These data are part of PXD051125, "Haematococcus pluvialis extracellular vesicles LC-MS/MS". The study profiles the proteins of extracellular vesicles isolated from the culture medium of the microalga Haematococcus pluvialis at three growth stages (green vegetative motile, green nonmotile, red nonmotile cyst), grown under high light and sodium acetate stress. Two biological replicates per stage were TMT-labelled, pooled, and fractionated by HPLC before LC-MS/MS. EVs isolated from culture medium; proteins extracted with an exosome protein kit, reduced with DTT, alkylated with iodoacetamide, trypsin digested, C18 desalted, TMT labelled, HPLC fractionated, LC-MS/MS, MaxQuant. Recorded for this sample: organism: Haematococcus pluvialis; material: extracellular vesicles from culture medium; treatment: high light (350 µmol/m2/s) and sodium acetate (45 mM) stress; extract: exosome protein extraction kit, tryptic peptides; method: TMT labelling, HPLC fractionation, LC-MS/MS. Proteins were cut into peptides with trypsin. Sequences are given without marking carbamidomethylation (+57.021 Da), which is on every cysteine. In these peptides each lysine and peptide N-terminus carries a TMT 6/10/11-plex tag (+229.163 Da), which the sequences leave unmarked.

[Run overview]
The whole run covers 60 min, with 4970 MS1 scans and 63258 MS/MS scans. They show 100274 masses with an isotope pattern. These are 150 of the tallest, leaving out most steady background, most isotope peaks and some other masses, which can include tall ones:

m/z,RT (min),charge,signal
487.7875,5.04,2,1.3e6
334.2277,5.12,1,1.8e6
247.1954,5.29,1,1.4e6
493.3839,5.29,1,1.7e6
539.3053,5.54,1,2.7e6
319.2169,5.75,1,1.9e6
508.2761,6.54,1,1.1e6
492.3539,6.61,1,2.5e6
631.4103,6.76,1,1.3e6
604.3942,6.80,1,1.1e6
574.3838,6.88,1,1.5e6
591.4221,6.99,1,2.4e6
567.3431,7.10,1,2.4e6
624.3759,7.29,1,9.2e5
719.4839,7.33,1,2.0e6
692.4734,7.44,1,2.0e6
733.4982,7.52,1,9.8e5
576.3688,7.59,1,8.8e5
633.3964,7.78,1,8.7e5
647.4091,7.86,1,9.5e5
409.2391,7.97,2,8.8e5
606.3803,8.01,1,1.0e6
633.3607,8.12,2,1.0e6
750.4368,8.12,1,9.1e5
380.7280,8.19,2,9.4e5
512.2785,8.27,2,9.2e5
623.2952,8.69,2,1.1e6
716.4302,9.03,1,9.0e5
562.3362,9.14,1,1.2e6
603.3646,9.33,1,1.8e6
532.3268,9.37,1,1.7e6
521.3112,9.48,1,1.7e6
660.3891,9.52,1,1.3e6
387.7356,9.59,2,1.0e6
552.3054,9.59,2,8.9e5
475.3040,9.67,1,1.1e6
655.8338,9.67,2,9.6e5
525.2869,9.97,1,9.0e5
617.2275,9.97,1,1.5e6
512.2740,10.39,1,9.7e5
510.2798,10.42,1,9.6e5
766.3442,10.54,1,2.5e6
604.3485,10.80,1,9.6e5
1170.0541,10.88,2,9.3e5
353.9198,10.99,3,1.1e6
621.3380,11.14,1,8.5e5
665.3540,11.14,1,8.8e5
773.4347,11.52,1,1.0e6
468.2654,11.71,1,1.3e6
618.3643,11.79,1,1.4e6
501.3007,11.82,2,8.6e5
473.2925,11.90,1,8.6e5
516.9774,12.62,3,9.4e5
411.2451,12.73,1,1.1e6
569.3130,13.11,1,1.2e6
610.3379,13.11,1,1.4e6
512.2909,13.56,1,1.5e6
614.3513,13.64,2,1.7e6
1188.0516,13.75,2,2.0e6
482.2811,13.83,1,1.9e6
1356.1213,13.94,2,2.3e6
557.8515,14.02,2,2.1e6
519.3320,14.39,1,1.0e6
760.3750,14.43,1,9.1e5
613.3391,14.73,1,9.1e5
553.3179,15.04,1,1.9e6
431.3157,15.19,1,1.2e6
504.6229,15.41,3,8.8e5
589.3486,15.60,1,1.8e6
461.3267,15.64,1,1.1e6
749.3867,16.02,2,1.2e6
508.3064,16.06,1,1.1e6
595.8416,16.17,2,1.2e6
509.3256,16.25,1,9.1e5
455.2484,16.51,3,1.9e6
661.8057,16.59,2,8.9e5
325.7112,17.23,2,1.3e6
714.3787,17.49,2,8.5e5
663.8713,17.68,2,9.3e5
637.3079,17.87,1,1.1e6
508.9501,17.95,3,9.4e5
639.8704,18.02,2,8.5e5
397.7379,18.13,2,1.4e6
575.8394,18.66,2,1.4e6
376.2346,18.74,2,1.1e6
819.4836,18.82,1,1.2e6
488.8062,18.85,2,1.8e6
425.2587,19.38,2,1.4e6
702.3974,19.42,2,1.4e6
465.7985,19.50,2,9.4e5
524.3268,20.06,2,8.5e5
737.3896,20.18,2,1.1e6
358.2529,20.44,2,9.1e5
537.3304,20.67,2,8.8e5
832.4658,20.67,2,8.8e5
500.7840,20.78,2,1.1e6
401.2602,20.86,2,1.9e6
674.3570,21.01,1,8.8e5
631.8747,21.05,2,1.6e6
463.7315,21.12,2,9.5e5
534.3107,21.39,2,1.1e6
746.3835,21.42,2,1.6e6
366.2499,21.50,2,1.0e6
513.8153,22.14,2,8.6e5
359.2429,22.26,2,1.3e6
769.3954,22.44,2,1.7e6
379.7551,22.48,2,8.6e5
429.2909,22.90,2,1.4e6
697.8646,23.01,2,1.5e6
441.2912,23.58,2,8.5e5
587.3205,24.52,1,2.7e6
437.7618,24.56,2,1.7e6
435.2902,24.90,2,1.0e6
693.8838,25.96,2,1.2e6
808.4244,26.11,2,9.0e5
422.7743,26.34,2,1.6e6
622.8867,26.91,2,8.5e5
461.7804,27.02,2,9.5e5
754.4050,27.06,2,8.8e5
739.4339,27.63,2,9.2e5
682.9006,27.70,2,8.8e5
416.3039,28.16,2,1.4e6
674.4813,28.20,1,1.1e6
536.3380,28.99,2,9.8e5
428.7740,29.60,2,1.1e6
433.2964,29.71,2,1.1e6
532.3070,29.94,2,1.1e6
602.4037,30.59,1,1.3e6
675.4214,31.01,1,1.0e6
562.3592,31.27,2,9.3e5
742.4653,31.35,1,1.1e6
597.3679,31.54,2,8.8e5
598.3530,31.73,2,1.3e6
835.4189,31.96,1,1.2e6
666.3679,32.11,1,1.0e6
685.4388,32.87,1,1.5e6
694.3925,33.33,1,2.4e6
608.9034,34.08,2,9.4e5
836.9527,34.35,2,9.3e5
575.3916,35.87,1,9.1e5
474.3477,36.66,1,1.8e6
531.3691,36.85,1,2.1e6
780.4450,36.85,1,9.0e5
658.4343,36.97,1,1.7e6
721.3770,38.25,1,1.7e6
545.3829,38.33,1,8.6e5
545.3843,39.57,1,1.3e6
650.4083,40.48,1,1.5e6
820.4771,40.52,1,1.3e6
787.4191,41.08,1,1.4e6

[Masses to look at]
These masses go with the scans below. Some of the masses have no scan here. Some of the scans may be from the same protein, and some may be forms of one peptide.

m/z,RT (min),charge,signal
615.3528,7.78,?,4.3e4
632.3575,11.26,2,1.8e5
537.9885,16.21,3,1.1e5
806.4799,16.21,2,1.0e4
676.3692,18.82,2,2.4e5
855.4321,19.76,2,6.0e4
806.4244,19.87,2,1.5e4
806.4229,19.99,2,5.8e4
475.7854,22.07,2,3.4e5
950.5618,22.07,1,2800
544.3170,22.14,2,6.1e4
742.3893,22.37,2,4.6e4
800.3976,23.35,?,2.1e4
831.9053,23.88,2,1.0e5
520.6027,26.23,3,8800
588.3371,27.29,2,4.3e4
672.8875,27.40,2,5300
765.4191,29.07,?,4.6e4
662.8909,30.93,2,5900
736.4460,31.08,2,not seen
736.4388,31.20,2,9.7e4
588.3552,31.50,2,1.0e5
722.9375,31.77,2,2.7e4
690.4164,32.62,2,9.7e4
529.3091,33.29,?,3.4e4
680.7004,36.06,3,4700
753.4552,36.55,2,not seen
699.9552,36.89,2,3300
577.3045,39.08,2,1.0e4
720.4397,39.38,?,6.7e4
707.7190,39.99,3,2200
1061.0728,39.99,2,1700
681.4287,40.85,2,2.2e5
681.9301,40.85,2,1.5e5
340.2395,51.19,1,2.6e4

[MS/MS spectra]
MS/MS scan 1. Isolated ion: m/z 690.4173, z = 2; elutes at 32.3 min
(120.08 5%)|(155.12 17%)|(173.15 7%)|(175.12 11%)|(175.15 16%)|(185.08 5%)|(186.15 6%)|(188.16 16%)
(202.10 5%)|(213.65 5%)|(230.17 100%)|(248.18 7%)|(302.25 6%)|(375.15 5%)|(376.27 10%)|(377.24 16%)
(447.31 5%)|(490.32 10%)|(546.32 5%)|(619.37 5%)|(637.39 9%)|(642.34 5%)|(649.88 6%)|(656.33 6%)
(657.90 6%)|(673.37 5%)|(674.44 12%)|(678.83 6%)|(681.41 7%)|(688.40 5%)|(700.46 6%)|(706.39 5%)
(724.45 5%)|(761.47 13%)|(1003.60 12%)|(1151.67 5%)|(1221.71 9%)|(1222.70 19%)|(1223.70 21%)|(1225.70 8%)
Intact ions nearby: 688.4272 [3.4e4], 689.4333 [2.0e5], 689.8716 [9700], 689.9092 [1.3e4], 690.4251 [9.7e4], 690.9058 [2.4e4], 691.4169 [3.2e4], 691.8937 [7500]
Assigned peaks:
m/z 376.27: y1
m/z 447.31: y2
m/z 674.44: y4
m/z 761.47: y5
m/z 377.24: b1
m/z 490.32: b2
m/z 706.39: b4
m/z 681.41: p-H2O^2
m/z 120.08: imm. F
m/z 230.17: cleaved tag
ID: FIESQVAK, 98%

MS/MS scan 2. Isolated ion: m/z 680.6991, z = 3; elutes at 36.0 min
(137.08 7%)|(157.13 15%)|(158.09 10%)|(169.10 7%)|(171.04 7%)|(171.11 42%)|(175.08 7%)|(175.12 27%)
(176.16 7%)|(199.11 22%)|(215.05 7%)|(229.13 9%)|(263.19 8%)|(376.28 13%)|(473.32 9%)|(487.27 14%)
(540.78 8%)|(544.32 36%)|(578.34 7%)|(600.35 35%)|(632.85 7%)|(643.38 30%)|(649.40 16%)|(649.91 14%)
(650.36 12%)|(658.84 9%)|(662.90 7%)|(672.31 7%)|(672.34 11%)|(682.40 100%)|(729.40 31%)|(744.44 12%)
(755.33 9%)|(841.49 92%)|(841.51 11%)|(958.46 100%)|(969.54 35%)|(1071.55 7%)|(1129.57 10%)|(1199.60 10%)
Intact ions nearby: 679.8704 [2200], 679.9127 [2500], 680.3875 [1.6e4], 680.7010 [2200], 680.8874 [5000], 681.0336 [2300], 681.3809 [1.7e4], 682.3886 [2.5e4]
Assigned peaks:
m/z 175.12: y1
m/z 544.32: y5
m/z 643.38: y6
m/z 744.44: y7
m/z 841.49: y8
m/z 969.54: y10
m/z 487.27: b2
m/z 600.35: b3
m/z 729.40: b4
m/z 958.46: b6
m/z 1071.55: b7
m/z 1199.60: b9
m/z 158.09: y1-NH3
m/z 229.13: y2-NH3
m/z 169.10: internal AP
m/z 171.11: internal LG
m/z 199.11: internal PT
ID: QELENDLGAPTVGLQAR, 99%

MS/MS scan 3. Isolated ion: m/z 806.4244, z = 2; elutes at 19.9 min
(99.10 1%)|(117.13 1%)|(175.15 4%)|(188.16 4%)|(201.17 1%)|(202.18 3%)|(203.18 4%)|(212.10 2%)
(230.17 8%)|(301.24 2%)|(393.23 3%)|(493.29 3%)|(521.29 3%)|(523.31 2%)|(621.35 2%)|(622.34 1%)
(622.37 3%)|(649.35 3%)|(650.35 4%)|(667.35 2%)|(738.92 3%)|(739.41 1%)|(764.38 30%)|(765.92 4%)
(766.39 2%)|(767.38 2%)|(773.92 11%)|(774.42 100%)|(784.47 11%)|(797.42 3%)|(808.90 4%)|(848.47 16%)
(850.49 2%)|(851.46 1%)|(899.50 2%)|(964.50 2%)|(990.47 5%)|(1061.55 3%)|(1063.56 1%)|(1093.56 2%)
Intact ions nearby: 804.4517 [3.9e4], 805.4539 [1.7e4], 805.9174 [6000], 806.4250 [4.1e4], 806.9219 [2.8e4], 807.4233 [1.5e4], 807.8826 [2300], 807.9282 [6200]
Assigned peaks:
m/z 523.31: y2
m/z 622.37: y3
m/z 848.47: y5
m/z 393.23: b1
m/z 521.29: b2
m/z 649.35: b3
m/z 764.38: b4
m/z 990.47: b6
m/z 784.47: y5-CH4SO
m/z 899.50: y6-CH4SO
m/z 493.29: a2
m/z 621.35: a3
m/z 774.42: p-CH4SO^2
m/z 797.42: p-H2O^2
m/z 230.17: cleaved tag
ID: YQQDPEVM[+15.9949]K, 99%

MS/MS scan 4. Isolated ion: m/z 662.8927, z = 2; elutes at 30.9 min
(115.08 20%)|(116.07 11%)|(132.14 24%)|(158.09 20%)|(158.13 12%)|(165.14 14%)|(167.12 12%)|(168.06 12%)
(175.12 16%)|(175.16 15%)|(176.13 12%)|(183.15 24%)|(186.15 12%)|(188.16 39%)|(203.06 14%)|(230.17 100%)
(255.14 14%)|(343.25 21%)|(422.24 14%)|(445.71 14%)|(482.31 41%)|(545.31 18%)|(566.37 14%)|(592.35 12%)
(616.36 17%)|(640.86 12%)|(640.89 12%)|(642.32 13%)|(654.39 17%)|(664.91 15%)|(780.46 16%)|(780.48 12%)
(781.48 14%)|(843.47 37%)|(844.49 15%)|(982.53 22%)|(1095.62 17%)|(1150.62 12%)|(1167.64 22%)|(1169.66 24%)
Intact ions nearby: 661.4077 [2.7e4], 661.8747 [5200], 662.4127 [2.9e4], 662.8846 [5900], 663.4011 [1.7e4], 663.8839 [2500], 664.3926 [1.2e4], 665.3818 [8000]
Assigned peaks:
m/z 175.12: y1
m/z 482.31: y4
m/z 780.48: y7
m/z 982.53: y9
m/z 343.25: b1
m/z 545.31: b3
m/z 616.36: b4
m/z 843.47: b6
m/z 158.09: y1-NH3
m/z 255.14: y2-NH3
m/z 654.39: p-NH3^2
m/z 230.17: cleaved tag
ID: LSDAVQPLPR, 65%

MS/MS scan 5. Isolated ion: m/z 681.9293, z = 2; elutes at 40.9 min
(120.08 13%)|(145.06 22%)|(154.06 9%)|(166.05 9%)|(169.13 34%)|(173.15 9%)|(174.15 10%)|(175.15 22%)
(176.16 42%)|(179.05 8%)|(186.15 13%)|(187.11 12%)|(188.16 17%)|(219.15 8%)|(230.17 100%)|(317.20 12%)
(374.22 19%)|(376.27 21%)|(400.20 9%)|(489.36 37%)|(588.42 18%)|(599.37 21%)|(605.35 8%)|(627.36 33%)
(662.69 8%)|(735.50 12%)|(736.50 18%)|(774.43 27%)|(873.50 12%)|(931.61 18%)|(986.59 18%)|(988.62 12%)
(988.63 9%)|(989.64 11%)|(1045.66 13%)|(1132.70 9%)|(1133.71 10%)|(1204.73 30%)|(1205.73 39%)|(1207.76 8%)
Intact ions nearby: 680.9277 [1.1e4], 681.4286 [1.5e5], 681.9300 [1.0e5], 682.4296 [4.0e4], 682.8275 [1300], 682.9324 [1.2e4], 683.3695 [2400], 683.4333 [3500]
Assigned peaks:
m/z 376.27: y1
m/z 489.36: y2
m/z 588.42: y3
m/z 735.50: y4
m/z 931.61: y6
m/z 988.63: y7
m/z 1045.66: y8
m/z 317.20: b1
m/z 374.22: b2
m/z 627.36: b5
m/z 774.43: b6
m/z 873.50: b7
m/z 986.59: b8
m/z 599.37: a5
m/z 120.08: imm. F
m/z 230.17: cleaved tag
m/z 736.50: y4 isotope
m/z 989.64: y7 isotope
ID: SGGPVFVLK via the M+1 peak, 99%

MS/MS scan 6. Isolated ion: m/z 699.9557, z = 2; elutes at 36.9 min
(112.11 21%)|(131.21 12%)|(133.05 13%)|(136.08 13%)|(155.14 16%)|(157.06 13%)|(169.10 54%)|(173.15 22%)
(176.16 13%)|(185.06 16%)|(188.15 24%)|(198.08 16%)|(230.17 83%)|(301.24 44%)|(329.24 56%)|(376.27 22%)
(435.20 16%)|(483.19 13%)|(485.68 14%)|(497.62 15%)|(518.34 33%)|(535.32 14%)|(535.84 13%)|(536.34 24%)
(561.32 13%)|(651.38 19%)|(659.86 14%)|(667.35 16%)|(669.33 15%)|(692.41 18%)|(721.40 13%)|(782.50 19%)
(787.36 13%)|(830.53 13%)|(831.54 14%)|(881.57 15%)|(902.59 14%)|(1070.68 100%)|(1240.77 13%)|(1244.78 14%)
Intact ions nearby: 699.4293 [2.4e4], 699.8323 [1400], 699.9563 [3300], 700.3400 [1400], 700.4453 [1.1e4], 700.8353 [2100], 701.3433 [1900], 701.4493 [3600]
Assigned peaks:
m/z 376.27: y1
m/z 518.34: y3
m/z 831.54: y6
m/z 902.59: y7
m/z 1070.68: y9
m/z 535.84: y9^2
m/z 329.24: b1
m/z 782.50: b6
m/z 881.57: b7
m/z 301.24: a1
m/z 230.17: cleaved tag
ID: VPAATLVAAK, 99%

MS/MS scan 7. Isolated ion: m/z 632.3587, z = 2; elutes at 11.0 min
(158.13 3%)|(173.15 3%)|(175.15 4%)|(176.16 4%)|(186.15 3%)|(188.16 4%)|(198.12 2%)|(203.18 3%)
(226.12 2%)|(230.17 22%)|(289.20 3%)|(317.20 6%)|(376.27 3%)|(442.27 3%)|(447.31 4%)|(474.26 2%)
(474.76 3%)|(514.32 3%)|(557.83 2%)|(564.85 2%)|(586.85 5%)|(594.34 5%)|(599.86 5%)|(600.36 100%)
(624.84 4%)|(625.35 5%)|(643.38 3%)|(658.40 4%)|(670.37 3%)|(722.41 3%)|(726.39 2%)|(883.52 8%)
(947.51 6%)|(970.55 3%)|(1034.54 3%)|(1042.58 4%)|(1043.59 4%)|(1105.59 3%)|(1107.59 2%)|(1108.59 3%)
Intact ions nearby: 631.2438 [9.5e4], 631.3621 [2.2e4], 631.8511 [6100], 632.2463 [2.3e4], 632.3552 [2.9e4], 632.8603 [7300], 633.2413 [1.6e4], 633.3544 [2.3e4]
Assigned peaks:
m/z 376.27: y1
m/z 447.31: y2
m/z 594.34: y3
m/z 722.41: y5
m/z 947.51: y7
m/z 474.26: y7^2
m/z 317.20: b1
m/z 670.37: b5
m/z 658.40: y5-CH4SO
m/z 883.52: y7-CH4SO
m/z 442.27: y7-CH4SO^2
m/z 289.20: a1
m/z 514.32: a3
m/z 600.36: p-CH4SO^2
m/z 230.17: cleaved tag
ID: SPQGAM[+15.9949]AK, 99%

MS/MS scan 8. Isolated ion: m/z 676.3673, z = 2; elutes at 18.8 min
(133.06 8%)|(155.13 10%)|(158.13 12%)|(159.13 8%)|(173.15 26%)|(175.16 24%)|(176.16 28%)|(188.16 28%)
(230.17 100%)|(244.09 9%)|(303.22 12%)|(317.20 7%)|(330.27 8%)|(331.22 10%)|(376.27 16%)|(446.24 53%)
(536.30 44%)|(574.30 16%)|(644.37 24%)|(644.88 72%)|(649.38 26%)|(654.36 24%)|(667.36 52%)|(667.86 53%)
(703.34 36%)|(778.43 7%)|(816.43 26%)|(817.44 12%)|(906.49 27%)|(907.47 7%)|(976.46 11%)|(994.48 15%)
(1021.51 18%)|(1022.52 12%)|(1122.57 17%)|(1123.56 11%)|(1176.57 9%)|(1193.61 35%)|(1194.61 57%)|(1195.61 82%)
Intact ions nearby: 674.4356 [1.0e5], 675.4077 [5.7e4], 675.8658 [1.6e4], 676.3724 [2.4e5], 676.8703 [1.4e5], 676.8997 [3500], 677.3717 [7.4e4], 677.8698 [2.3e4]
Assigned peaks:
m/z 376.27: y1
m/z 536.30: y2
m/z 649.38: y3
m/z 778.43: y4
m/z 906.49: y5
m/z 317.20: b1
m/z 446.24: b2
m/z 574.30: b3
m/z 703.34: b4
m/z 816.43: b5
m/z 976.46: b6
m/z 667.36: p-H2O^2
m/z 667.86: p-NH3^2
m/z 230.17: cleaved tag
ID: SEQELCK, 55% / TDQELCK, 30%
The fragments do not clearly separate these candidates.

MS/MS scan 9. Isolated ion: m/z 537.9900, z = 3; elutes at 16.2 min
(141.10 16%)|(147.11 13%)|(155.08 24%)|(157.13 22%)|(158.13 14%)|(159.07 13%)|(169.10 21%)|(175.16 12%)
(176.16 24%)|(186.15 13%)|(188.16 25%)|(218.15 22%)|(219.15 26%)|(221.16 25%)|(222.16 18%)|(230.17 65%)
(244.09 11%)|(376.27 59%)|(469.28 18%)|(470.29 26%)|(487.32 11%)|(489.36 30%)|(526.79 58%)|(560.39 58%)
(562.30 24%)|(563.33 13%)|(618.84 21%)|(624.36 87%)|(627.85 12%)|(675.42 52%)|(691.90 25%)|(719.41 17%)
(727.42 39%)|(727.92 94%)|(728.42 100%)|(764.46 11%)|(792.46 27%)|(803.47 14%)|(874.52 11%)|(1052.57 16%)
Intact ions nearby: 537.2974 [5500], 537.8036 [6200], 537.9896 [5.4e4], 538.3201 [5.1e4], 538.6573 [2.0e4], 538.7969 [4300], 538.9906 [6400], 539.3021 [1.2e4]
Assigned peaks:
m/z 376.27: y1
m/z 489.36: y2
m/z 560.39: y3
m/z 675.42: y4
m/z 803.47: y5
m/z 874.52: y6
m/z 563.33: y9^2
m/z 487.32: b2
m/z 469.28: b7^2
m/z 1052.57: b8
m/z 526.79: b8^2
m/z 562.30: b9^2
m/z 618.84: b10^2
m/z 470.29: b2-NH3
m/z 624.36: b4-NH3
m/z 792.46: b6-NH3
m/z 141.10: internal PA-CO
m/z 155.08: internal PG
m/z 169.10: internal PA
m/z 244.09: internal QD
m/z 230.17: cleaved tag
ID: TRPGPAQDAIK, 99%

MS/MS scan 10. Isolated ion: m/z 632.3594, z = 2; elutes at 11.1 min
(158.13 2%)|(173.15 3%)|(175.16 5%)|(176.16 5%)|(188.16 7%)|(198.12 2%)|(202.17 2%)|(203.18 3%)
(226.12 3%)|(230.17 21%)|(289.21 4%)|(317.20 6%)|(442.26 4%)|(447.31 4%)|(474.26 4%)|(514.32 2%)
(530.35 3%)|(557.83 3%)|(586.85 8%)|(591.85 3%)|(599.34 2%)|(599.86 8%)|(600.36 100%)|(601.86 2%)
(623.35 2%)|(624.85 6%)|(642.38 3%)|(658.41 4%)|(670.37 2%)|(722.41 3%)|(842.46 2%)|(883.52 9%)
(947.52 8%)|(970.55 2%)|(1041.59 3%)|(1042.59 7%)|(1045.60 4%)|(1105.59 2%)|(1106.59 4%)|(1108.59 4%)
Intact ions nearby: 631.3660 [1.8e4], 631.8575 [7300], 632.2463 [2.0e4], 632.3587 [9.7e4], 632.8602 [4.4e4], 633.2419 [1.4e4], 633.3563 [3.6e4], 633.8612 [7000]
The same precursor as scan 7 and at about the same time. Recurring here: scan 7's b1, b5, y2, y5, y7 and y7^2.
Assigned peaks:
m/z 447.31: y2
m/z 722.41: y5
m/z 947.52: y7
m/z 474.26: y7^2
m/z 317.20: b1
m/z 599.34: b4
m/z 670.37: b5
m/z 530.35: y3-CH4SO
m/z 658.41: y5-CH4SO
m/z 883.52: y7-CH4SO
m/z 442.26: y7-CH4SO^2
m/z 289.21: a1
m/z 514.32: a3
m/z 642.38: a5
m/z 600.36: p-CH4SO^2
m/z 623.35: p-H2O^2
m/z 230.17: cleaved tag
ID: SPQGAM[+15.9949]AK, 90%

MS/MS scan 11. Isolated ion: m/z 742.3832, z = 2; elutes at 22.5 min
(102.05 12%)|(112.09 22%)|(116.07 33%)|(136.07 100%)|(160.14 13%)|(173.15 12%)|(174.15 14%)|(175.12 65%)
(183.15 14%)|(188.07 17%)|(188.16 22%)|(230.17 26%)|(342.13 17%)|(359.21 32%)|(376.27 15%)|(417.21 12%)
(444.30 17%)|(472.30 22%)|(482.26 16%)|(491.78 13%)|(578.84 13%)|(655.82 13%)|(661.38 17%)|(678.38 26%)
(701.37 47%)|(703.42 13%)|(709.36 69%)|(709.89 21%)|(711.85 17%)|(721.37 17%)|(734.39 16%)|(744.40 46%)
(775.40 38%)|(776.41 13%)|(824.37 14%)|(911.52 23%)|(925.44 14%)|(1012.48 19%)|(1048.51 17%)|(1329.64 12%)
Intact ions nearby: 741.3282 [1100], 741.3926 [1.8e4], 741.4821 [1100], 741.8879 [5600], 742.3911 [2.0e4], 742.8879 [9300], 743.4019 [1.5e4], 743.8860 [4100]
Assigned peaks:
m/z 175.12: y1
m/z 709.36: y6
m/z 925.44: y8
m/z 1012.48: y9
m/z 359.21: b1
m/z 472.30: b2
m/z 775.40: b5
m/z 444.30: a2
m/z 102.05: imm. E
m/z 112.09: imm. R-NH3
m/z 136.07: imm. Y
m/z 230.17: cleaved tag
ID: ELSTDGSQYVR, 99%

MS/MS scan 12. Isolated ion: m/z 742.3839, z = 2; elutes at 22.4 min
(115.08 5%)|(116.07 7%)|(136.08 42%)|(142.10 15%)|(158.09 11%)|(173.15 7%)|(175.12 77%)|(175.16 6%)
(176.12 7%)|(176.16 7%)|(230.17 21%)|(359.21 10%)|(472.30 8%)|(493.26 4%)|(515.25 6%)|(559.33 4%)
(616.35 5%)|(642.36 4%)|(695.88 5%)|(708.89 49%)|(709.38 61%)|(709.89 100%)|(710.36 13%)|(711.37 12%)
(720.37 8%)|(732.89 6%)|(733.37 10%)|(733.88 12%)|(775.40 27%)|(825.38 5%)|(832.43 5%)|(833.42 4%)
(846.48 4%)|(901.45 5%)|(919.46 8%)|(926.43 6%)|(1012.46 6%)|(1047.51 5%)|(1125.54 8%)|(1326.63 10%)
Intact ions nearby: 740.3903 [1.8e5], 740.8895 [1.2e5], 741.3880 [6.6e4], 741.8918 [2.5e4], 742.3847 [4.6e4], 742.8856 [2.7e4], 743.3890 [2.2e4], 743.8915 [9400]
Same precursor as scan 11 and at about the same time. Shared peaks include scan 11's b1, b2, b5, y1 and y9.
Assigned peaks:
m/z 175.12: y1
m/z 709.38: y6
m/z 1012.46: y9
m/z 1125.54: y10
m/z 359.21: b1
m/z 472.30: b2
m/z 559.33: b3
m/z 775.40: b5
m/z 832.43: b6
m/z 919.46: b7
m/z 1047.51: b8
m/z 158.09: y1-NH3
m/z 642.36: b4-H2O
m/z 901.45: b7-H2O
m/z 733.37: p-H2O^2
m/z 733.88: p-NH3^2
m/z 136.08: imm. Y
m/z 230.17: cleaved tag
m/z 176.12: y1 isotope
ID: ELSTDGSQYVR, 99%

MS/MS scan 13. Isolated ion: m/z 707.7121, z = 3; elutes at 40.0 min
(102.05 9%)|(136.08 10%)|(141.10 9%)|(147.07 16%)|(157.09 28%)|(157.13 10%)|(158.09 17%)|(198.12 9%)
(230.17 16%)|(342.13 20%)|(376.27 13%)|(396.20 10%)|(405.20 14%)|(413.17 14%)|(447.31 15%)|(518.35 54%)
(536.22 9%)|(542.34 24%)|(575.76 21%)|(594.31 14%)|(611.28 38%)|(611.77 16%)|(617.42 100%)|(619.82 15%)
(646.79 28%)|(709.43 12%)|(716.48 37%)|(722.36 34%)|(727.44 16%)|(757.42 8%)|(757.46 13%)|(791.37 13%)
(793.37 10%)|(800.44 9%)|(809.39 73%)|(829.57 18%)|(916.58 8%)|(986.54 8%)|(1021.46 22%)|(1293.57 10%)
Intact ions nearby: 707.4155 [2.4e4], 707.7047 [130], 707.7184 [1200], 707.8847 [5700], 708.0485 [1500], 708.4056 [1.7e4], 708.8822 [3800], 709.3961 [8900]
Assigned peaks:
m/z 376.27: y1
m/z 447.31: y2
m/z 518.35: y3
m/z 617.42: y4
m/z 716.48: y5
m/z 829.57: y6
m/z 800.44: y14^2
m/z 722.36: b4
m/z 809.39: b5
m/z 1021.46: b7
m/z 791.37: b5-H2O
m/z 342.13: internal PDE
m/z 102.05: imm. E
m/z 136.08: imm. Y
m/z 230.17: cleaved tag
ID: YEAESPDEAALVVAAK, 90%

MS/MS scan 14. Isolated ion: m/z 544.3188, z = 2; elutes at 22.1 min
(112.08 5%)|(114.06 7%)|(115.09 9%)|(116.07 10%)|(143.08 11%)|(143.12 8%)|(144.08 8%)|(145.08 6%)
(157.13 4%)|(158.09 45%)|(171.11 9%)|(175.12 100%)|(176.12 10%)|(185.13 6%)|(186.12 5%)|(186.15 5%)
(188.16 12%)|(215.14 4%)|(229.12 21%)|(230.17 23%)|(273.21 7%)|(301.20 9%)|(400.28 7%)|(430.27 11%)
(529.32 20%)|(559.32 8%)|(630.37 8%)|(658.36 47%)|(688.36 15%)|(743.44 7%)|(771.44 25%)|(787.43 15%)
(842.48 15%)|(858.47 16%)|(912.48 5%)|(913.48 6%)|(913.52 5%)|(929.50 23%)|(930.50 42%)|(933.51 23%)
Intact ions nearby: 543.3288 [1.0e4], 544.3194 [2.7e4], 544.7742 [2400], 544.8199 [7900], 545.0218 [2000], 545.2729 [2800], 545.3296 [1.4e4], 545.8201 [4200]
Assigned peaks:
m/z 175.12: y1
m/z 430.27: y4
m/z 559.32: y5
m/z 688.36: y6
m/z 787.43: y7
m/z 301.20: b1
m/z 400.28: b2
m/z 529.32: b3
m/z 658.36: b4
m/z 771.44: b5
m/z 842.48: b6
m/z 913.52: b7
m/z 158.09: y1-NH3
m/z 273.21: a1
m/z 630.37: a4
m/z 743.44: a5
m/z 115.09: internal AA-CO
m/z 143.08: internal AA
m/z 157.13: internal LA-CO
m/z 185.13: internal LA
m/z 230.17: cleaved tag
ID: AVEELAAR, 95%

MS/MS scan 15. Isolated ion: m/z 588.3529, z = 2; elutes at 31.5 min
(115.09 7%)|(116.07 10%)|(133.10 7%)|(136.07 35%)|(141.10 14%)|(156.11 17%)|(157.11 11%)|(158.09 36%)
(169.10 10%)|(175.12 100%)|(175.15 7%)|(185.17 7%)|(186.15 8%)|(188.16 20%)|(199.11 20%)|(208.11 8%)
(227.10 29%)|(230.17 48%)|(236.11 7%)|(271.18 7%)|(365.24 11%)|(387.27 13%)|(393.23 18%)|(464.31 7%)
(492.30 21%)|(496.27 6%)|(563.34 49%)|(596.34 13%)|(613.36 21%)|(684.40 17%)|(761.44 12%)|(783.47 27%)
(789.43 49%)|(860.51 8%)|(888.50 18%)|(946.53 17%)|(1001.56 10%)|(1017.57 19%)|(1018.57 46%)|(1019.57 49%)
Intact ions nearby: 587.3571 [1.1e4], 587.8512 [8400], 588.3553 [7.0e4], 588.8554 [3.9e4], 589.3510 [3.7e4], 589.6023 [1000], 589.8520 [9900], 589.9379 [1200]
Assigned peaks:
m/z 175.12: y1
m/z 387.27: y3
m/z 613.36: y5
m/z 684.40: y6
m/z 783.47: y7
m/z 393.23: b1
m/z 492.30: b2
m/z 563.34: b3
m/z 789.43: b5
m/z 888.50: b6
m/z 158.09: y1-NH3
m/z 271.18: y2-NH3
m/z 596.34: y5-NH3
m/z 365.24: a1
m/z 464.31: a2
m/z 761.44: a5
m/z 860.51: a6
m/z 141.10: internal AP-CO
m/z 169.10: internal AP
m/z 199.11: internal PE-CO
m/z 227.10: internal PE
m/z 136.07: imm. Y
m/z 230.17: cleaved tag
ID: YVAPEVLR, 99%

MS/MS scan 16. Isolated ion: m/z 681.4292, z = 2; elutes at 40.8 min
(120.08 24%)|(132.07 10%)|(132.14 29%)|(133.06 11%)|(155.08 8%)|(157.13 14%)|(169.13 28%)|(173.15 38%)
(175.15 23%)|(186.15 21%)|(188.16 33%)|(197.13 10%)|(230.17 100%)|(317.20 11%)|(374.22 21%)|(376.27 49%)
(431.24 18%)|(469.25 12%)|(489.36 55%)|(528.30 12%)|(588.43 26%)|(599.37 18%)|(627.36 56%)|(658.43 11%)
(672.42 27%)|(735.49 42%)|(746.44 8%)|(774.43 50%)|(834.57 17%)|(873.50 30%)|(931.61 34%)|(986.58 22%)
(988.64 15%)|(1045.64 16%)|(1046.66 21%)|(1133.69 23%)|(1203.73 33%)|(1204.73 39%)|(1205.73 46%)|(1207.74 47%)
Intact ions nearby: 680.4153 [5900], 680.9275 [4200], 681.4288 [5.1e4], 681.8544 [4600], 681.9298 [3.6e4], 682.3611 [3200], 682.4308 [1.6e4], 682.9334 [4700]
Assigned peaks:
m/z 376.27: y1
m/z 489.36: y2
m/z 588.43: y3
m/z 735.49: y4
m/z 834.57: y5
m/z 931.61: y6
m/z 988.64: y7
m/z 1045.64: y8
m/z 317.20: b1
m/z 374.22: b2
m/z 431.24: b3
m/z 528.30: b4
m/z 627.36: b5
m/z 774.43: b6
m/z 873.50: b7
m/z 986.58: b8
m/z 599.37: a5
m/z 746.44: a6
m/z 672.42: p-H2O^2
m/z 155.08: internal GP
m/z 169.13: internal PV-CO
m/z 197.13: internal PV
m/z 120.08: imm. F
m/z 230.17: cleaved tag
ID: SGGPVFVLK, 99%

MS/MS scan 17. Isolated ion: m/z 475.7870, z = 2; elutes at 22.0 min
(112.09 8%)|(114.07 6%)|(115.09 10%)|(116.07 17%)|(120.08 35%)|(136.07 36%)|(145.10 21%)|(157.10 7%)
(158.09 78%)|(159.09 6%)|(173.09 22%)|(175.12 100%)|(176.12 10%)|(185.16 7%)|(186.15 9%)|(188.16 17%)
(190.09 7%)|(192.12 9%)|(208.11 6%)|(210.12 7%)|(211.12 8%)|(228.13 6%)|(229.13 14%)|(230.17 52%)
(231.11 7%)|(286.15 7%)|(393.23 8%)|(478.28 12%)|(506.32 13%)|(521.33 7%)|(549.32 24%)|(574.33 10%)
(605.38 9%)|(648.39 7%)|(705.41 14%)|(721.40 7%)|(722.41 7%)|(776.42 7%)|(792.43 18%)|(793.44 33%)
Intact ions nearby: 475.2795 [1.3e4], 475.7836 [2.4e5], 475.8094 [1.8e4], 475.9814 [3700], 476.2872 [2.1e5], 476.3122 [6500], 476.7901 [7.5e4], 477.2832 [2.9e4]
Assigned peaks:
m/z 175.12: y1
m/z 574.33: y6
m/z 478.28: b2
m/z 549.32: b3
m/z 648.39: b4
m/z 705.41: b5
m/z 158.09: y1-NH3
m/z 229.13: y2-NH3
m/z 286.15: y3-NH3
m/z 521.33: a3
m/z 145.10: internal TA-CO
m/z 157.10: internal VG
m/z 173.09: internal TA
m/z 228.13: internal AVG
m/z 112.09: imm. R-NH3
m/z 120.08: imm. F
m/z 230.17: cleaved tag
ID: FTAVGAR, 99%

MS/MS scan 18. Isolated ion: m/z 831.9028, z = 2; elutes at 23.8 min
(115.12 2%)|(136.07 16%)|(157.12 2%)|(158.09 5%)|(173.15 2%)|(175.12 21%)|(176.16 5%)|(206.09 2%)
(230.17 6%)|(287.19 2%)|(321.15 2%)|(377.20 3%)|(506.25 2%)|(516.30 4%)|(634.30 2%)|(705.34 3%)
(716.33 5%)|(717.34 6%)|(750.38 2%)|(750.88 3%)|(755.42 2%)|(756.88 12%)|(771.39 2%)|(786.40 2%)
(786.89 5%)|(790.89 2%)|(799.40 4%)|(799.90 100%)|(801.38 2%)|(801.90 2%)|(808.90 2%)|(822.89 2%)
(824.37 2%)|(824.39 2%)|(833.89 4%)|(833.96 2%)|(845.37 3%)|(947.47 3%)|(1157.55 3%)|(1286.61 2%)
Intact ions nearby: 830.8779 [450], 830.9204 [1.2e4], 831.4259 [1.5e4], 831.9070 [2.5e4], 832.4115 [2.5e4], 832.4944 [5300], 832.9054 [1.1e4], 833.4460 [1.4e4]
Assigned peaks:
m/z 175.12: y1
m/z 716.33: y6
m/z 845.37: y7
m/z 1157.55: y11
m/z 1286.61: y12
m/z 377.20: b1
m/z 506.25: b2
m/z 634.30: b4
m/z 705.34: b5
m/z 947.47: b7
m/z 158.09: y1-NH3
m/z 321.15: y2-NH3
m/z 799.90: p-CH4SO^2
m/z 822.89: p-H2O^2
m/z 136.07: imm. Y
m/z 230.17: cleaved tag
ID: M[+15.9949]EGAALEYGGTYR, 99%

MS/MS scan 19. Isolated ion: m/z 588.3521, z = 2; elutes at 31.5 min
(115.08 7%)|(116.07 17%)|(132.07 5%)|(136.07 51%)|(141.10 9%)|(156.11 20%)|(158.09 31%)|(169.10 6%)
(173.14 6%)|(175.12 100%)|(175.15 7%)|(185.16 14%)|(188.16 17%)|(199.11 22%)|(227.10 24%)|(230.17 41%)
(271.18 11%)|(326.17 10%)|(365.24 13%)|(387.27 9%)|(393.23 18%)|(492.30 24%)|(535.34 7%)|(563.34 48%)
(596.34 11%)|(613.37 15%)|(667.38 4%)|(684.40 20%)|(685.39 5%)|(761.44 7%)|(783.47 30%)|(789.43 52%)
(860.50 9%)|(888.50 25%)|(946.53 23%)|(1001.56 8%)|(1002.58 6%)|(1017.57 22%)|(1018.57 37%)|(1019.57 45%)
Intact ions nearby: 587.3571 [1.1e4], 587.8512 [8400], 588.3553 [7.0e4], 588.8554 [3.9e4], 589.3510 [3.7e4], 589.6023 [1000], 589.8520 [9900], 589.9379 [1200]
The same precursor as scan 15 and at about the same time. Shared peaks include that scan's b3, b5, b6, y1, y3, y5, y6 and y7.
Assigned peaks:
m/z 175.12: y1
m/z 387.27: y3
m/z 613.37: y5
m/z 684.40: y6
m/z 783.47: y7
m/z 393.23: b1
m/z 492.30: b2
m/z 563.34: b3
m/z 789.43: b5
m/z 888.50: b6
m/z 158.09: y1-NH3
m/z 271.18: y2-NH3
m/z 596.34: y5-NH3
m/z 667.38: y6-NH3
m/z 365.24: a1
m/z 535.34: a3
m/z 761.44: a5
m/z 860.50: a6
m/z 141.10: internal AP-CO
m/z 169.10: internal AP
m/z 199.11: internal PE-CO
m/z 227.10: internal PE
m/z 326.17: internal PEV
m/z 136.07: imm. Y
m/z 230.17: cleaved tag
ID: YVAPEVLR, 99%

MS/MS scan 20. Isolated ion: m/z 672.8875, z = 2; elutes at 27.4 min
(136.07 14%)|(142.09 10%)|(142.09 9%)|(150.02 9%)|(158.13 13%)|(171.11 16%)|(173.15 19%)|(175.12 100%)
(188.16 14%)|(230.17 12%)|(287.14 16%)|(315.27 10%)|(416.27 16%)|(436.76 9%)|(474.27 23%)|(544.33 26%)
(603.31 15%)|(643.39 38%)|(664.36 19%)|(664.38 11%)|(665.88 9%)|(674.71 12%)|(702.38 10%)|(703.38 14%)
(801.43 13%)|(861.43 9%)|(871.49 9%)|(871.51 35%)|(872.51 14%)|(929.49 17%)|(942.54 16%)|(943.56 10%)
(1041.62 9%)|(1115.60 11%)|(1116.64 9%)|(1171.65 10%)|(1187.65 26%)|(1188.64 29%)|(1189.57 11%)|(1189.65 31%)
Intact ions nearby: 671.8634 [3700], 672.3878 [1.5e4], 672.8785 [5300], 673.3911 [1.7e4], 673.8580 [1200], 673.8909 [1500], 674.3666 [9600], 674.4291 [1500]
Assigned peaks:
m/z 175.12: y1
m/z 474.27: y4
m/z 603.31: y5
m/z 702.38: y6
m/z 801.43: y7
m/z 929.49: y8
m/z 416.27: b2
m/z 544.33: b3
m/z 643.39: b4
m/z 871.51: b6
m/z 942.54: b7
m/z 1041.62: b8
m/z 287.14: y2-NH3
m/z 664.38: p-NH3^2
m/z 230.17: cleaved tag
ID: SVQVVEAVER, 99%

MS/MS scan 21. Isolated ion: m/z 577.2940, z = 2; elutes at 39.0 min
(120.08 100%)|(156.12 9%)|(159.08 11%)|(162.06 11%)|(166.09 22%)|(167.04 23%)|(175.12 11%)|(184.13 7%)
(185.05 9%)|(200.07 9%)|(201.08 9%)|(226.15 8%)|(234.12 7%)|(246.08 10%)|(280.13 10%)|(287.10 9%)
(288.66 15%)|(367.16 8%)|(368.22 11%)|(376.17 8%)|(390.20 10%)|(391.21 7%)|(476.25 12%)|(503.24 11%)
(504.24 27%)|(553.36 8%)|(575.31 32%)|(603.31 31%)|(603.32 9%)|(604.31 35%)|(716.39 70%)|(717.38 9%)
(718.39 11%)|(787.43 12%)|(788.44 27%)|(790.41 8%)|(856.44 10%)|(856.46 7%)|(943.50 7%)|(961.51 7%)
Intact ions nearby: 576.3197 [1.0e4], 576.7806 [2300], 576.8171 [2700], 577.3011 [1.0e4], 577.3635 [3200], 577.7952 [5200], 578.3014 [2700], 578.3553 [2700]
Assigned peaks:
m/z 166.09: y1
m/z 280.13: y2
m/z 367.16: y3
m/z 390.20: b1
m/z 504.24: b2
m/z 603.31: b3
m/z 716.39: b4
m/z 787.43: b5
m/z 856.46: b6-H2O
m/z 476.25: a2
m/z 575.31: a3
m/z 159.08: internal AS
m/z 120.08: imm. F
ID: CNVLASNF, 99%

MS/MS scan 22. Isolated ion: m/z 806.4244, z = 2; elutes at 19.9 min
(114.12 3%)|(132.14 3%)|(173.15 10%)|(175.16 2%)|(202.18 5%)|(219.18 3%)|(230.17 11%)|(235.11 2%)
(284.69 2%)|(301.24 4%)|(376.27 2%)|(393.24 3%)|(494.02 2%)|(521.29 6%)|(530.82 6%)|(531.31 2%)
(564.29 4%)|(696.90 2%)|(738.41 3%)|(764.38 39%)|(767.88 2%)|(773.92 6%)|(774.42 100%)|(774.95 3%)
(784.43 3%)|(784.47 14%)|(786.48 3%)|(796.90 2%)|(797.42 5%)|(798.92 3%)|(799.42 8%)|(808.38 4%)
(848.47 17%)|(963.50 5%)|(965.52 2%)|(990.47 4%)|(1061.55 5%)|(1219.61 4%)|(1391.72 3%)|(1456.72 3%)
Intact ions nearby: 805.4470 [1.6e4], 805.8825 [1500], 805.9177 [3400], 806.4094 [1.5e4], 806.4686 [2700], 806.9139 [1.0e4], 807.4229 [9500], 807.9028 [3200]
The same precursor as scan 3 and at about the same time. Shared peaks include that scan's b1, b2, b4, b6 and y5.
Assigned peaks:
m/z 376.27: y1
m/z 848.47: y5
m/z 963.50: y6
m/z 1219.61: y8
m/z 393.24: b1
m/z 521.29: b2
m/z 764.38: b4
m/z 990.47: b6
m/z 784.47: y5-CH4SO
m/z 774.42: p-CH4SO^2
m/z 797.42: p-H2O^2
m/z 230.17: cleaved tag
ID: YQQDPEVM[+15.9949]K, 99%

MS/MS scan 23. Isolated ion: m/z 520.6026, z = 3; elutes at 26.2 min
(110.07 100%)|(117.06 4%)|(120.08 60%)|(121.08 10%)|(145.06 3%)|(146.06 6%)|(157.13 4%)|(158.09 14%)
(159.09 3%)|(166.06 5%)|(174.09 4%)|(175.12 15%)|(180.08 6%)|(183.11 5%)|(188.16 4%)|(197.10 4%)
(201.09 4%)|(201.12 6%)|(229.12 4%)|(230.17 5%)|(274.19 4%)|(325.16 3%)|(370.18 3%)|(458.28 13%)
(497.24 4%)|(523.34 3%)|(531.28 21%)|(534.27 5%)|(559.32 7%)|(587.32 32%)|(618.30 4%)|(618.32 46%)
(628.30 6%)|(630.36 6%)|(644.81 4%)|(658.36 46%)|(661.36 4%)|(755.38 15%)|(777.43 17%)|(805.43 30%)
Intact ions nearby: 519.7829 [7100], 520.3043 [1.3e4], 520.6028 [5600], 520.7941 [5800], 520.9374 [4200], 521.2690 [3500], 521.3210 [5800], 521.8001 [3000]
Assigned peaks:
m/z 175.12: y1
m/z 274.19: y2
m/z 531.28: y5
m/z 618.32: y6
m/z 755.38: y7
m/z 325.16: y9^3
m/z 458.28: b2
m/z 587.32: b3
m/z 658.36: b4
m/z 805.43: b5
m/z 158.09: y1-NH3
m/z 559.32: a3
m/z 630.36: a4
m/z 777.43: a5
m/z 145.06: internal SG
m/z 201.09: internal EA
m/z 201.12: internal EV-CO
m/z 229.12: internal EV
m/z 110.07: imm. H
m/z 120.08: imm. F
m/z 230.17: cleaved tag
m/z 121.08: imm. F isotope
ID: LDEAFHSGAEVR, 99%

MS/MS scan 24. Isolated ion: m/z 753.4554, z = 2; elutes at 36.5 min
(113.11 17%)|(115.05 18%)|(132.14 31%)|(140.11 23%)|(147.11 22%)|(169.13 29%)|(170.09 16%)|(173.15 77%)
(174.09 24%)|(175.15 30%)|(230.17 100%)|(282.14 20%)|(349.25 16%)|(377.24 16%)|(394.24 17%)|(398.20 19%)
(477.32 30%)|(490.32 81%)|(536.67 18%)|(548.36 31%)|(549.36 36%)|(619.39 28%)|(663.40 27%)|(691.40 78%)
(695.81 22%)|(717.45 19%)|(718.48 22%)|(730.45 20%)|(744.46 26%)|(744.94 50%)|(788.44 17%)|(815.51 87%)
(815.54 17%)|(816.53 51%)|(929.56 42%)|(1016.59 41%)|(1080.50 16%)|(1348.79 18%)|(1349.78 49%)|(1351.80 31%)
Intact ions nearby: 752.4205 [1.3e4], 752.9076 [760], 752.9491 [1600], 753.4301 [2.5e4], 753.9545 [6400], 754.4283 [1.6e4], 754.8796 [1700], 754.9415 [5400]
Assigned peaks:
m/z 477.32: y2
m/z 548.36: y3
m/z 619.39: y4
m/z 815.51: y6
m/z 929.56: y7
m/z 1016.59: y8
m/z 377.24: b1
m/z 490.32: b2
m/z 691.40: b4
m/z 788.44: b5
m/z 349.25: a1
m/z 549.36: a3
m/z 663.40: a4
m/z 744.46: p-H2O^2
m/z 744.94: p-NH3^2
m/z 398.20: internal SNPV
m/z 230.17: cleaved tag
ID: FISNPVAATK, 99%

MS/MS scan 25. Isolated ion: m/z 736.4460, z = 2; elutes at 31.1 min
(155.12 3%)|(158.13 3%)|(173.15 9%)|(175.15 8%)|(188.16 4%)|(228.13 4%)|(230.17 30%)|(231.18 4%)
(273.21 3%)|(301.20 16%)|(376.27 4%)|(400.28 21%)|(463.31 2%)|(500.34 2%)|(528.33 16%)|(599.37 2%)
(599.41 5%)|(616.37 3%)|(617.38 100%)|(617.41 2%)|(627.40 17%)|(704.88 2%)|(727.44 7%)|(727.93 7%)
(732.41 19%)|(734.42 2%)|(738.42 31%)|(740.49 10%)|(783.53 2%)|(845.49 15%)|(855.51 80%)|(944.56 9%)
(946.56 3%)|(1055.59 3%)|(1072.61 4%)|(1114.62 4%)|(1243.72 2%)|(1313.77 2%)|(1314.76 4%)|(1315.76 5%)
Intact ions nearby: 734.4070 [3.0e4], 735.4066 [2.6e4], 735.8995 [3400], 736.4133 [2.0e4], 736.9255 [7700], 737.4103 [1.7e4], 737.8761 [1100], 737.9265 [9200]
Assigned peaks:
m/z 376.27: y1
m/z 463.31: y2
m/z 617.38: y4
m/z 732.41: y5
m/z 845.49: y6
m/z 944.56: y7
m/z 1072.61: y8
m/z 301.20: b1
m/z 400.28: b2
m/z 528.33: b3
m/z 627.40: b4
m/z 740.49: b5
m/z 855.51: b6
m/z 599.37: y4-H2O
m/z 1055.59: y8-NH3
m/z 273.21: a1
m/z 500.34: a3
m/z 599.41: a4
m/z 727.44: p-H2O^2
m/z 727.93: p-NH3^2
m/z 228.13: internal VQ
m/z 230.17: cleaved tag
ID: AVQVLDPGSK, 99%

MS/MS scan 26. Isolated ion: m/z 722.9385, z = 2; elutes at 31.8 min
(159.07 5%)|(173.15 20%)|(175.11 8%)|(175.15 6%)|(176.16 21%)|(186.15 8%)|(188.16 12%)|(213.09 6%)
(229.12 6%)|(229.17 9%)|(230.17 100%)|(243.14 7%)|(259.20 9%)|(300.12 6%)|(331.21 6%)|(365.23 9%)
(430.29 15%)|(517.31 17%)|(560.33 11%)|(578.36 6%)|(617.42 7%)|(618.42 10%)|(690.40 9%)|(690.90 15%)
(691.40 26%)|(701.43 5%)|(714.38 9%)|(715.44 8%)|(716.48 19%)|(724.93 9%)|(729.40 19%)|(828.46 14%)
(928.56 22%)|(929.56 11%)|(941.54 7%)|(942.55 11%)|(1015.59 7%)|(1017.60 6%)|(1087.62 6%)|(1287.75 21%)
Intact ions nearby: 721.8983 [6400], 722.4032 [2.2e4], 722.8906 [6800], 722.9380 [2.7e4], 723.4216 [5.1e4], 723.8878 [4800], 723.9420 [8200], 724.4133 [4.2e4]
Assigned peaks:
m/z 617.42: y3
m/z 716.48: y4
m/z 928.56: y6
m/z 1015.59: y7
m/z 430.29: b2
m/z 517.31: b3
m/z 729.40: b5
m/z 828.46: b6
m/z 941.54: b7
m/z 300.12: internal SPD
m/z 230.17: cleaved tag
ID: TVSPDVLQK, 80%

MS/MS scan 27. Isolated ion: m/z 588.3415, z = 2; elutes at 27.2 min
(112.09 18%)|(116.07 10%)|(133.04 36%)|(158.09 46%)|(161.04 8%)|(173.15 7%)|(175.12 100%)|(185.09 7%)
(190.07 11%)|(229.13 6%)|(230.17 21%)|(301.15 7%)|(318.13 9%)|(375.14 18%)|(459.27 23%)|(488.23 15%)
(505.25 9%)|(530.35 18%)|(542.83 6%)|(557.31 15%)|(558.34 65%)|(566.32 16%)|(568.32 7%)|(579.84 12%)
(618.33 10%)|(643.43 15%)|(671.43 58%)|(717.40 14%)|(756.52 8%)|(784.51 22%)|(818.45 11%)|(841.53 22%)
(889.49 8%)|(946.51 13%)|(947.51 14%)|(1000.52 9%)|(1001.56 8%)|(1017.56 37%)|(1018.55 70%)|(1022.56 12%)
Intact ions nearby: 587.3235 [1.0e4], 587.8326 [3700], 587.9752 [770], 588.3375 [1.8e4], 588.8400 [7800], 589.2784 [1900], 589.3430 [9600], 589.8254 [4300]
Assigned peaks:
m/z 175.12: y1
m/z 505.25: y4
m/z 618.33: y5
m/z 717.40: y6
m/z 818.45: y7
m/z 889.49: y8
m/z 459.27: b3
m/z 558.34: b4
m/z 671.43: b5
m/z 784.51: b6
m/z 841.53: b7
m/z 1001.56: b8
m/z 158.09: y1-NH3
m/z 318.13: y2-NH3
m/z 375.14: y3-NH3
m/z 488.23: y4-NH3
m/z 301.15: y5-NH3^2
m/z 530.35: a4
m/z 643.43: a5
m/z 756.52: a6
m/z 112.09: imm. R-NH3
m/z 133.04: imm. C(cam)
m/z 230.17: cleaved tag
ID: GATVILGCR, 99%

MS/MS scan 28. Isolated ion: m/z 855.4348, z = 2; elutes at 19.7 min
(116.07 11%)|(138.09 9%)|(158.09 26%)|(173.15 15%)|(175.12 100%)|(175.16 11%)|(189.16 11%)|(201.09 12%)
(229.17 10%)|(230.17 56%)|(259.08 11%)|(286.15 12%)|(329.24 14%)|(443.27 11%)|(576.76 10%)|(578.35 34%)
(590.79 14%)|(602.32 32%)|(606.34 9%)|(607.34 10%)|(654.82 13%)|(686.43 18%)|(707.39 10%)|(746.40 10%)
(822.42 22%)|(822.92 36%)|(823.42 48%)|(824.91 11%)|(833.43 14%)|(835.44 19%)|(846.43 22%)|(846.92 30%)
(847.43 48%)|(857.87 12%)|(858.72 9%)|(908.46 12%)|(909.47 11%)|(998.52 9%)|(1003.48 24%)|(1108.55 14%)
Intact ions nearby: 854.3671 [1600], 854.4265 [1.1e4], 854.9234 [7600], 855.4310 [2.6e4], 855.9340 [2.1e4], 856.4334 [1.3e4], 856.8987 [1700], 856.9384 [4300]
Assigned peaks:
m/z 175.12: y1
m/z 602.32: y5
m/z 1003.48: y10
m/z 329.24: b1
m/z 443.27: b2
m/z 606.34: b3
m/z 707.39: b4
m/z 908.46: b7
m/z 1108.55: b9
m/z 158.09: y1-NH3
m/z 286.15: y2-NH3
m/z 746.40: b5-H2O
m/z 578.35: a3
m/z 846.43: p-H2O^2
m/z 846.92: p-NH3^2
m/z 201.09: internal AE
m/z 230.17: cleaved tag
m/z 847.43: p-NH3^2 isotope
ID: VNYTGGSAEAEVQR, 99%

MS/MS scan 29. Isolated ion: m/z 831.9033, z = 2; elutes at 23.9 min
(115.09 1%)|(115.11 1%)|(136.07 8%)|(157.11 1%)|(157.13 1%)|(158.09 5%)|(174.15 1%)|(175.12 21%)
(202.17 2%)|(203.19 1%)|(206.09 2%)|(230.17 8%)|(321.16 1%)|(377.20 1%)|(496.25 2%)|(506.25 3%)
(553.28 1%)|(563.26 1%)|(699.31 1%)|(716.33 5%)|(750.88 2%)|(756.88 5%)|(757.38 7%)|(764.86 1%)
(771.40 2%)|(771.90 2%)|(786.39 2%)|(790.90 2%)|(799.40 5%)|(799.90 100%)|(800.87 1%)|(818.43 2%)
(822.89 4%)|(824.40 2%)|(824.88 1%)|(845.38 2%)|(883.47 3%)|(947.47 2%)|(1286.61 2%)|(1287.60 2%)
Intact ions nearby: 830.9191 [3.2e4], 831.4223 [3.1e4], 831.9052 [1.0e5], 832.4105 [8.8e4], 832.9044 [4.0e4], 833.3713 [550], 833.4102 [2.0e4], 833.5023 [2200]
Same precursor as scan 18 and at about the same time. Shared peaks include scan 18's b1, b2, b7, y1, y6, y7 and y12.
Assigned peaks:
m/z 175.12: y1
m/z 496.25: y4
m/z 553.28: y5
m/z 716.33: y6
m/z 845.38: y7
m/z 1286.61: y12
m/z 377.20: b1
m/z 506.25: b2
m/z 563.26: b3
m/z 818.43: b6
m/z 947.47: b7
m/z 158.09: y1-NH3
m/z 321.16: y2-NH3
m/z 699.31: y6-NH3
m/z 883.47: b7-CH4SO
m/z 799.90: p-CH4SO^2
m/z 822.89: p-H2O^2
m/z 136.07: imm. Y
m/z 230.17: cleaved tag
m/z 1287.60: y12 isotope
ID: M[+15.9949]EGAALEYGGTYR, 99%

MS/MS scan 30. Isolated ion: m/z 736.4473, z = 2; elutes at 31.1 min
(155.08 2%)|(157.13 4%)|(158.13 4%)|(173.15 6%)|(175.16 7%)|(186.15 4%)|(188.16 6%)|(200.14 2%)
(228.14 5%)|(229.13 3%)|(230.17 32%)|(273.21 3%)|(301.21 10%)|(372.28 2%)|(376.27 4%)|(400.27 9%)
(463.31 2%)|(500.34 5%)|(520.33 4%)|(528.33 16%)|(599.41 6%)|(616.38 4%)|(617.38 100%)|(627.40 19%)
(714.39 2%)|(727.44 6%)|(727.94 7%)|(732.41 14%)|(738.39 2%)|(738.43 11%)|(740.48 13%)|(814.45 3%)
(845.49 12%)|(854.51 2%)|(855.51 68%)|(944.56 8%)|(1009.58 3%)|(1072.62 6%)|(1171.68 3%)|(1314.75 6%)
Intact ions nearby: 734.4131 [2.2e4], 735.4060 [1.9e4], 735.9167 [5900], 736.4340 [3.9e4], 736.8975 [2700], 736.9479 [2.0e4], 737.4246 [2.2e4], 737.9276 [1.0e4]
Same precursor as scan 25 and at about the same time. Shared peaks include scan 25's b6, y1, y2, y4, y5, y6, y7 and y8.
Assigned peaks:
m/z 376.27: y1
m/z 463.31: y2
m/z 520.33: y3
m/z 617.38: y4
m/z 732.41: y5
m/z 845.49: y6
m/z 944.56: y7
m/z 1072.62: y8
m/z 1171.68: y9
m/z 301.21: b1
m/z 400.27: b2
m/z 528.33: b3
m/z 627.40: b4
m/z 740.48: b5
m/z 855.51: b6
m/z 1009.58: b8
m/z 714.39: y5-H2O
m/z 273.21: a1
m/z 372.28: a2
m/z 500.34: a3
m/z 599.41: a4
m/z 727.44: p-H2O^2
m/z 727.94: p-NH3^2
m/z 200.14: internal VQ-CO
m/z 228.14: internal VQ
m/z 230.17: cleaved tag
ID: AVQVLDPGSK, 99%

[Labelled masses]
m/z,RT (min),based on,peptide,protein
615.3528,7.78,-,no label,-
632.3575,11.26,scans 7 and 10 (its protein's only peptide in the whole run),SPQGAM[+15.9949]AK,Uncharacterized protein (A0A699Z699) (rests on one peptide)
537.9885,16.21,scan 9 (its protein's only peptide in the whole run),TRPGPAQDAIK,Charged multivesicular body protein 5 (A0A6A0AD06) (rests on one peptide)
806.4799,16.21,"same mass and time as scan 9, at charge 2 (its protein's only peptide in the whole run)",TRPGPAQDAIK,Charged multivesicular body protein 5 (A0A6A0AD06) (rests on one peptide)
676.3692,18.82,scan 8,SEQELCK (uncertain),-
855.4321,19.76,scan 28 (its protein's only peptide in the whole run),VNYTGGSAEAEVQR,EF-hand domain-containing protein (A0A6A0A8C3) (rests on one peptide)
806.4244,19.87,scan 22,YQQDPEVM[+15.9949]K,"Protein TIC 40, chloroplastic (A0A699ZC71)"
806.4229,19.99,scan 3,YQQDPEVM[+15.9949]K,"Protein TIC 40, chloroplastic (A0A699ZC71)"
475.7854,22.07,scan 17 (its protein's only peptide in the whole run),FTAVGAR,Membrane AAA-metalloprotease (A0A699YU61) (rests on one peptide)
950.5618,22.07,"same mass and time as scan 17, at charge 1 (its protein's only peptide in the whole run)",FTAVGAR,Membrane AAA-metalloprotease (A0A699YU61) (rests on one peptide)
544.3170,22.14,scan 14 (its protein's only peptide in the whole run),AVEELAAR,T-complex protein 1 subunit beta (A0A699YHI1) (rests on one peptide)
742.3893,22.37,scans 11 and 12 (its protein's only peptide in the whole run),ELSTDGSQYVR,TOG domain-containing protein (A0A6A0A5F8) (rests on one peptide)
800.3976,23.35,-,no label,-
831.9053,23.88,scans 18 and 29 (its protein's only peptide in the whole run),M[+15.9949]EGAALEYGGTYR,Uncharacterized protein (A0A6A0AJ97) (rests on one peptide)
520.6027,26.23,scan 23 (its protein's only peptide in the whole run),LDEAFHSGAEVR,YTH domain-containing protein (A0A6A0A1L3) (rests on one peptide)
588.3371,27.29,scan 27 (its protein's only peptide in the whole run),GATVILGCR,Putative dehydrogenase with different specificities related to short-chain alcohol dehydrogenase (A0A699YET1) (rests on one peptide)
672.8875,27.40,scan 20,SVQVVEAVER,Pre-mRNA-splicing factor SLU7 (A0A699YMY9)
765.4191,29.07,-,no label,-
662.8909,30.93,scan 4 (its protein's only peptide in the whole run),LSDAVQPLPR (uncertain),"Digalactosyldiacylglycerol synthase (A0A6A0A5K0), if the peptide is right (rests on one peptide)"
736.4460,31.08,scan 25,AVQVLDPGSK,Phospholipid-transporting ATPase (A0A699YX46)
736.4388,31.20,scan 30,AVQVLDPGSK,Phospholipid-transporting ATPase (A0A699YX46)
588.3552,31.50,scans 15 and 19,YVAPEVLR,Calcium-dependent protein kinase (A0A6A0A509)
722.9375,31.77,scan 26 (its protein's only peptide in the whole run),TVSPDVLQK (uncertain),"KH domain-containing protein (A0A699YWI3), if the peptide is right (rests on one peptide)"
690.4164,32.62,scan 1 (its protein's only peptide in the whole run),FIESQVAK,ribulose-phosphate 3-epimerase (A0A699YEP6) (rests on one peptide)
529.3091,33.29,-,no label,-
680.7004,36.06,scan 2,QELENDLGAPTVGLQAR,Recombinase A (A0A699ZJE8)
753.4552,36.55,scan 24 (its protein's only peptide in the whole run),FISNPVAATK,Uncharacterized protein (A0A699ZPD7) (rests on one peptide)
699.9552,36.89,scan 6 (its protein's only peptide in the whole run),VPAATLVAAK,Uncharacterized protein (A0A699Z0R1) (rests on one peptide)
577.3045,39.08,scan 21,CNVLASNF,Uncharacterized protein (A0A699ZMS7)
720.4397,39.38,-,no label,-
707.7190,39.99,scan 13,YEAESPDEAALVVAAK,Phospholipid-transporting ATPase (A0A699YX46)
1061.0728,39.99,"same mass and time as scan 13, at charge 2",YEAESPDEAALVVAAK,Phospholipid-transporting ATPase (A0A699YX46)
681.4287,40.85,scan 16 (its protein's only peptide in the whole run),SGGPVFVLK,Uncharacterized protein (A0A6A0AAR1) (rests on one peptide)
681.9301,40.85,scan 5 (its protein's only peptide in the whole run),SGGPVFVLK via the M+1 peak,Uncharacterized protein (A0A6A0AAR1) (rests on one peptide)
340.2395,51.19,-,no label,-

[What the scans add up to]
- Scans 13, 25 and 30: 2 peptides of Phospholipid-transporting ATPase (HaLaN_07737, A0A699YX46, Haematococcus lacustris). These scans cover residues 114-123 and 505-520 of its 1266 residues.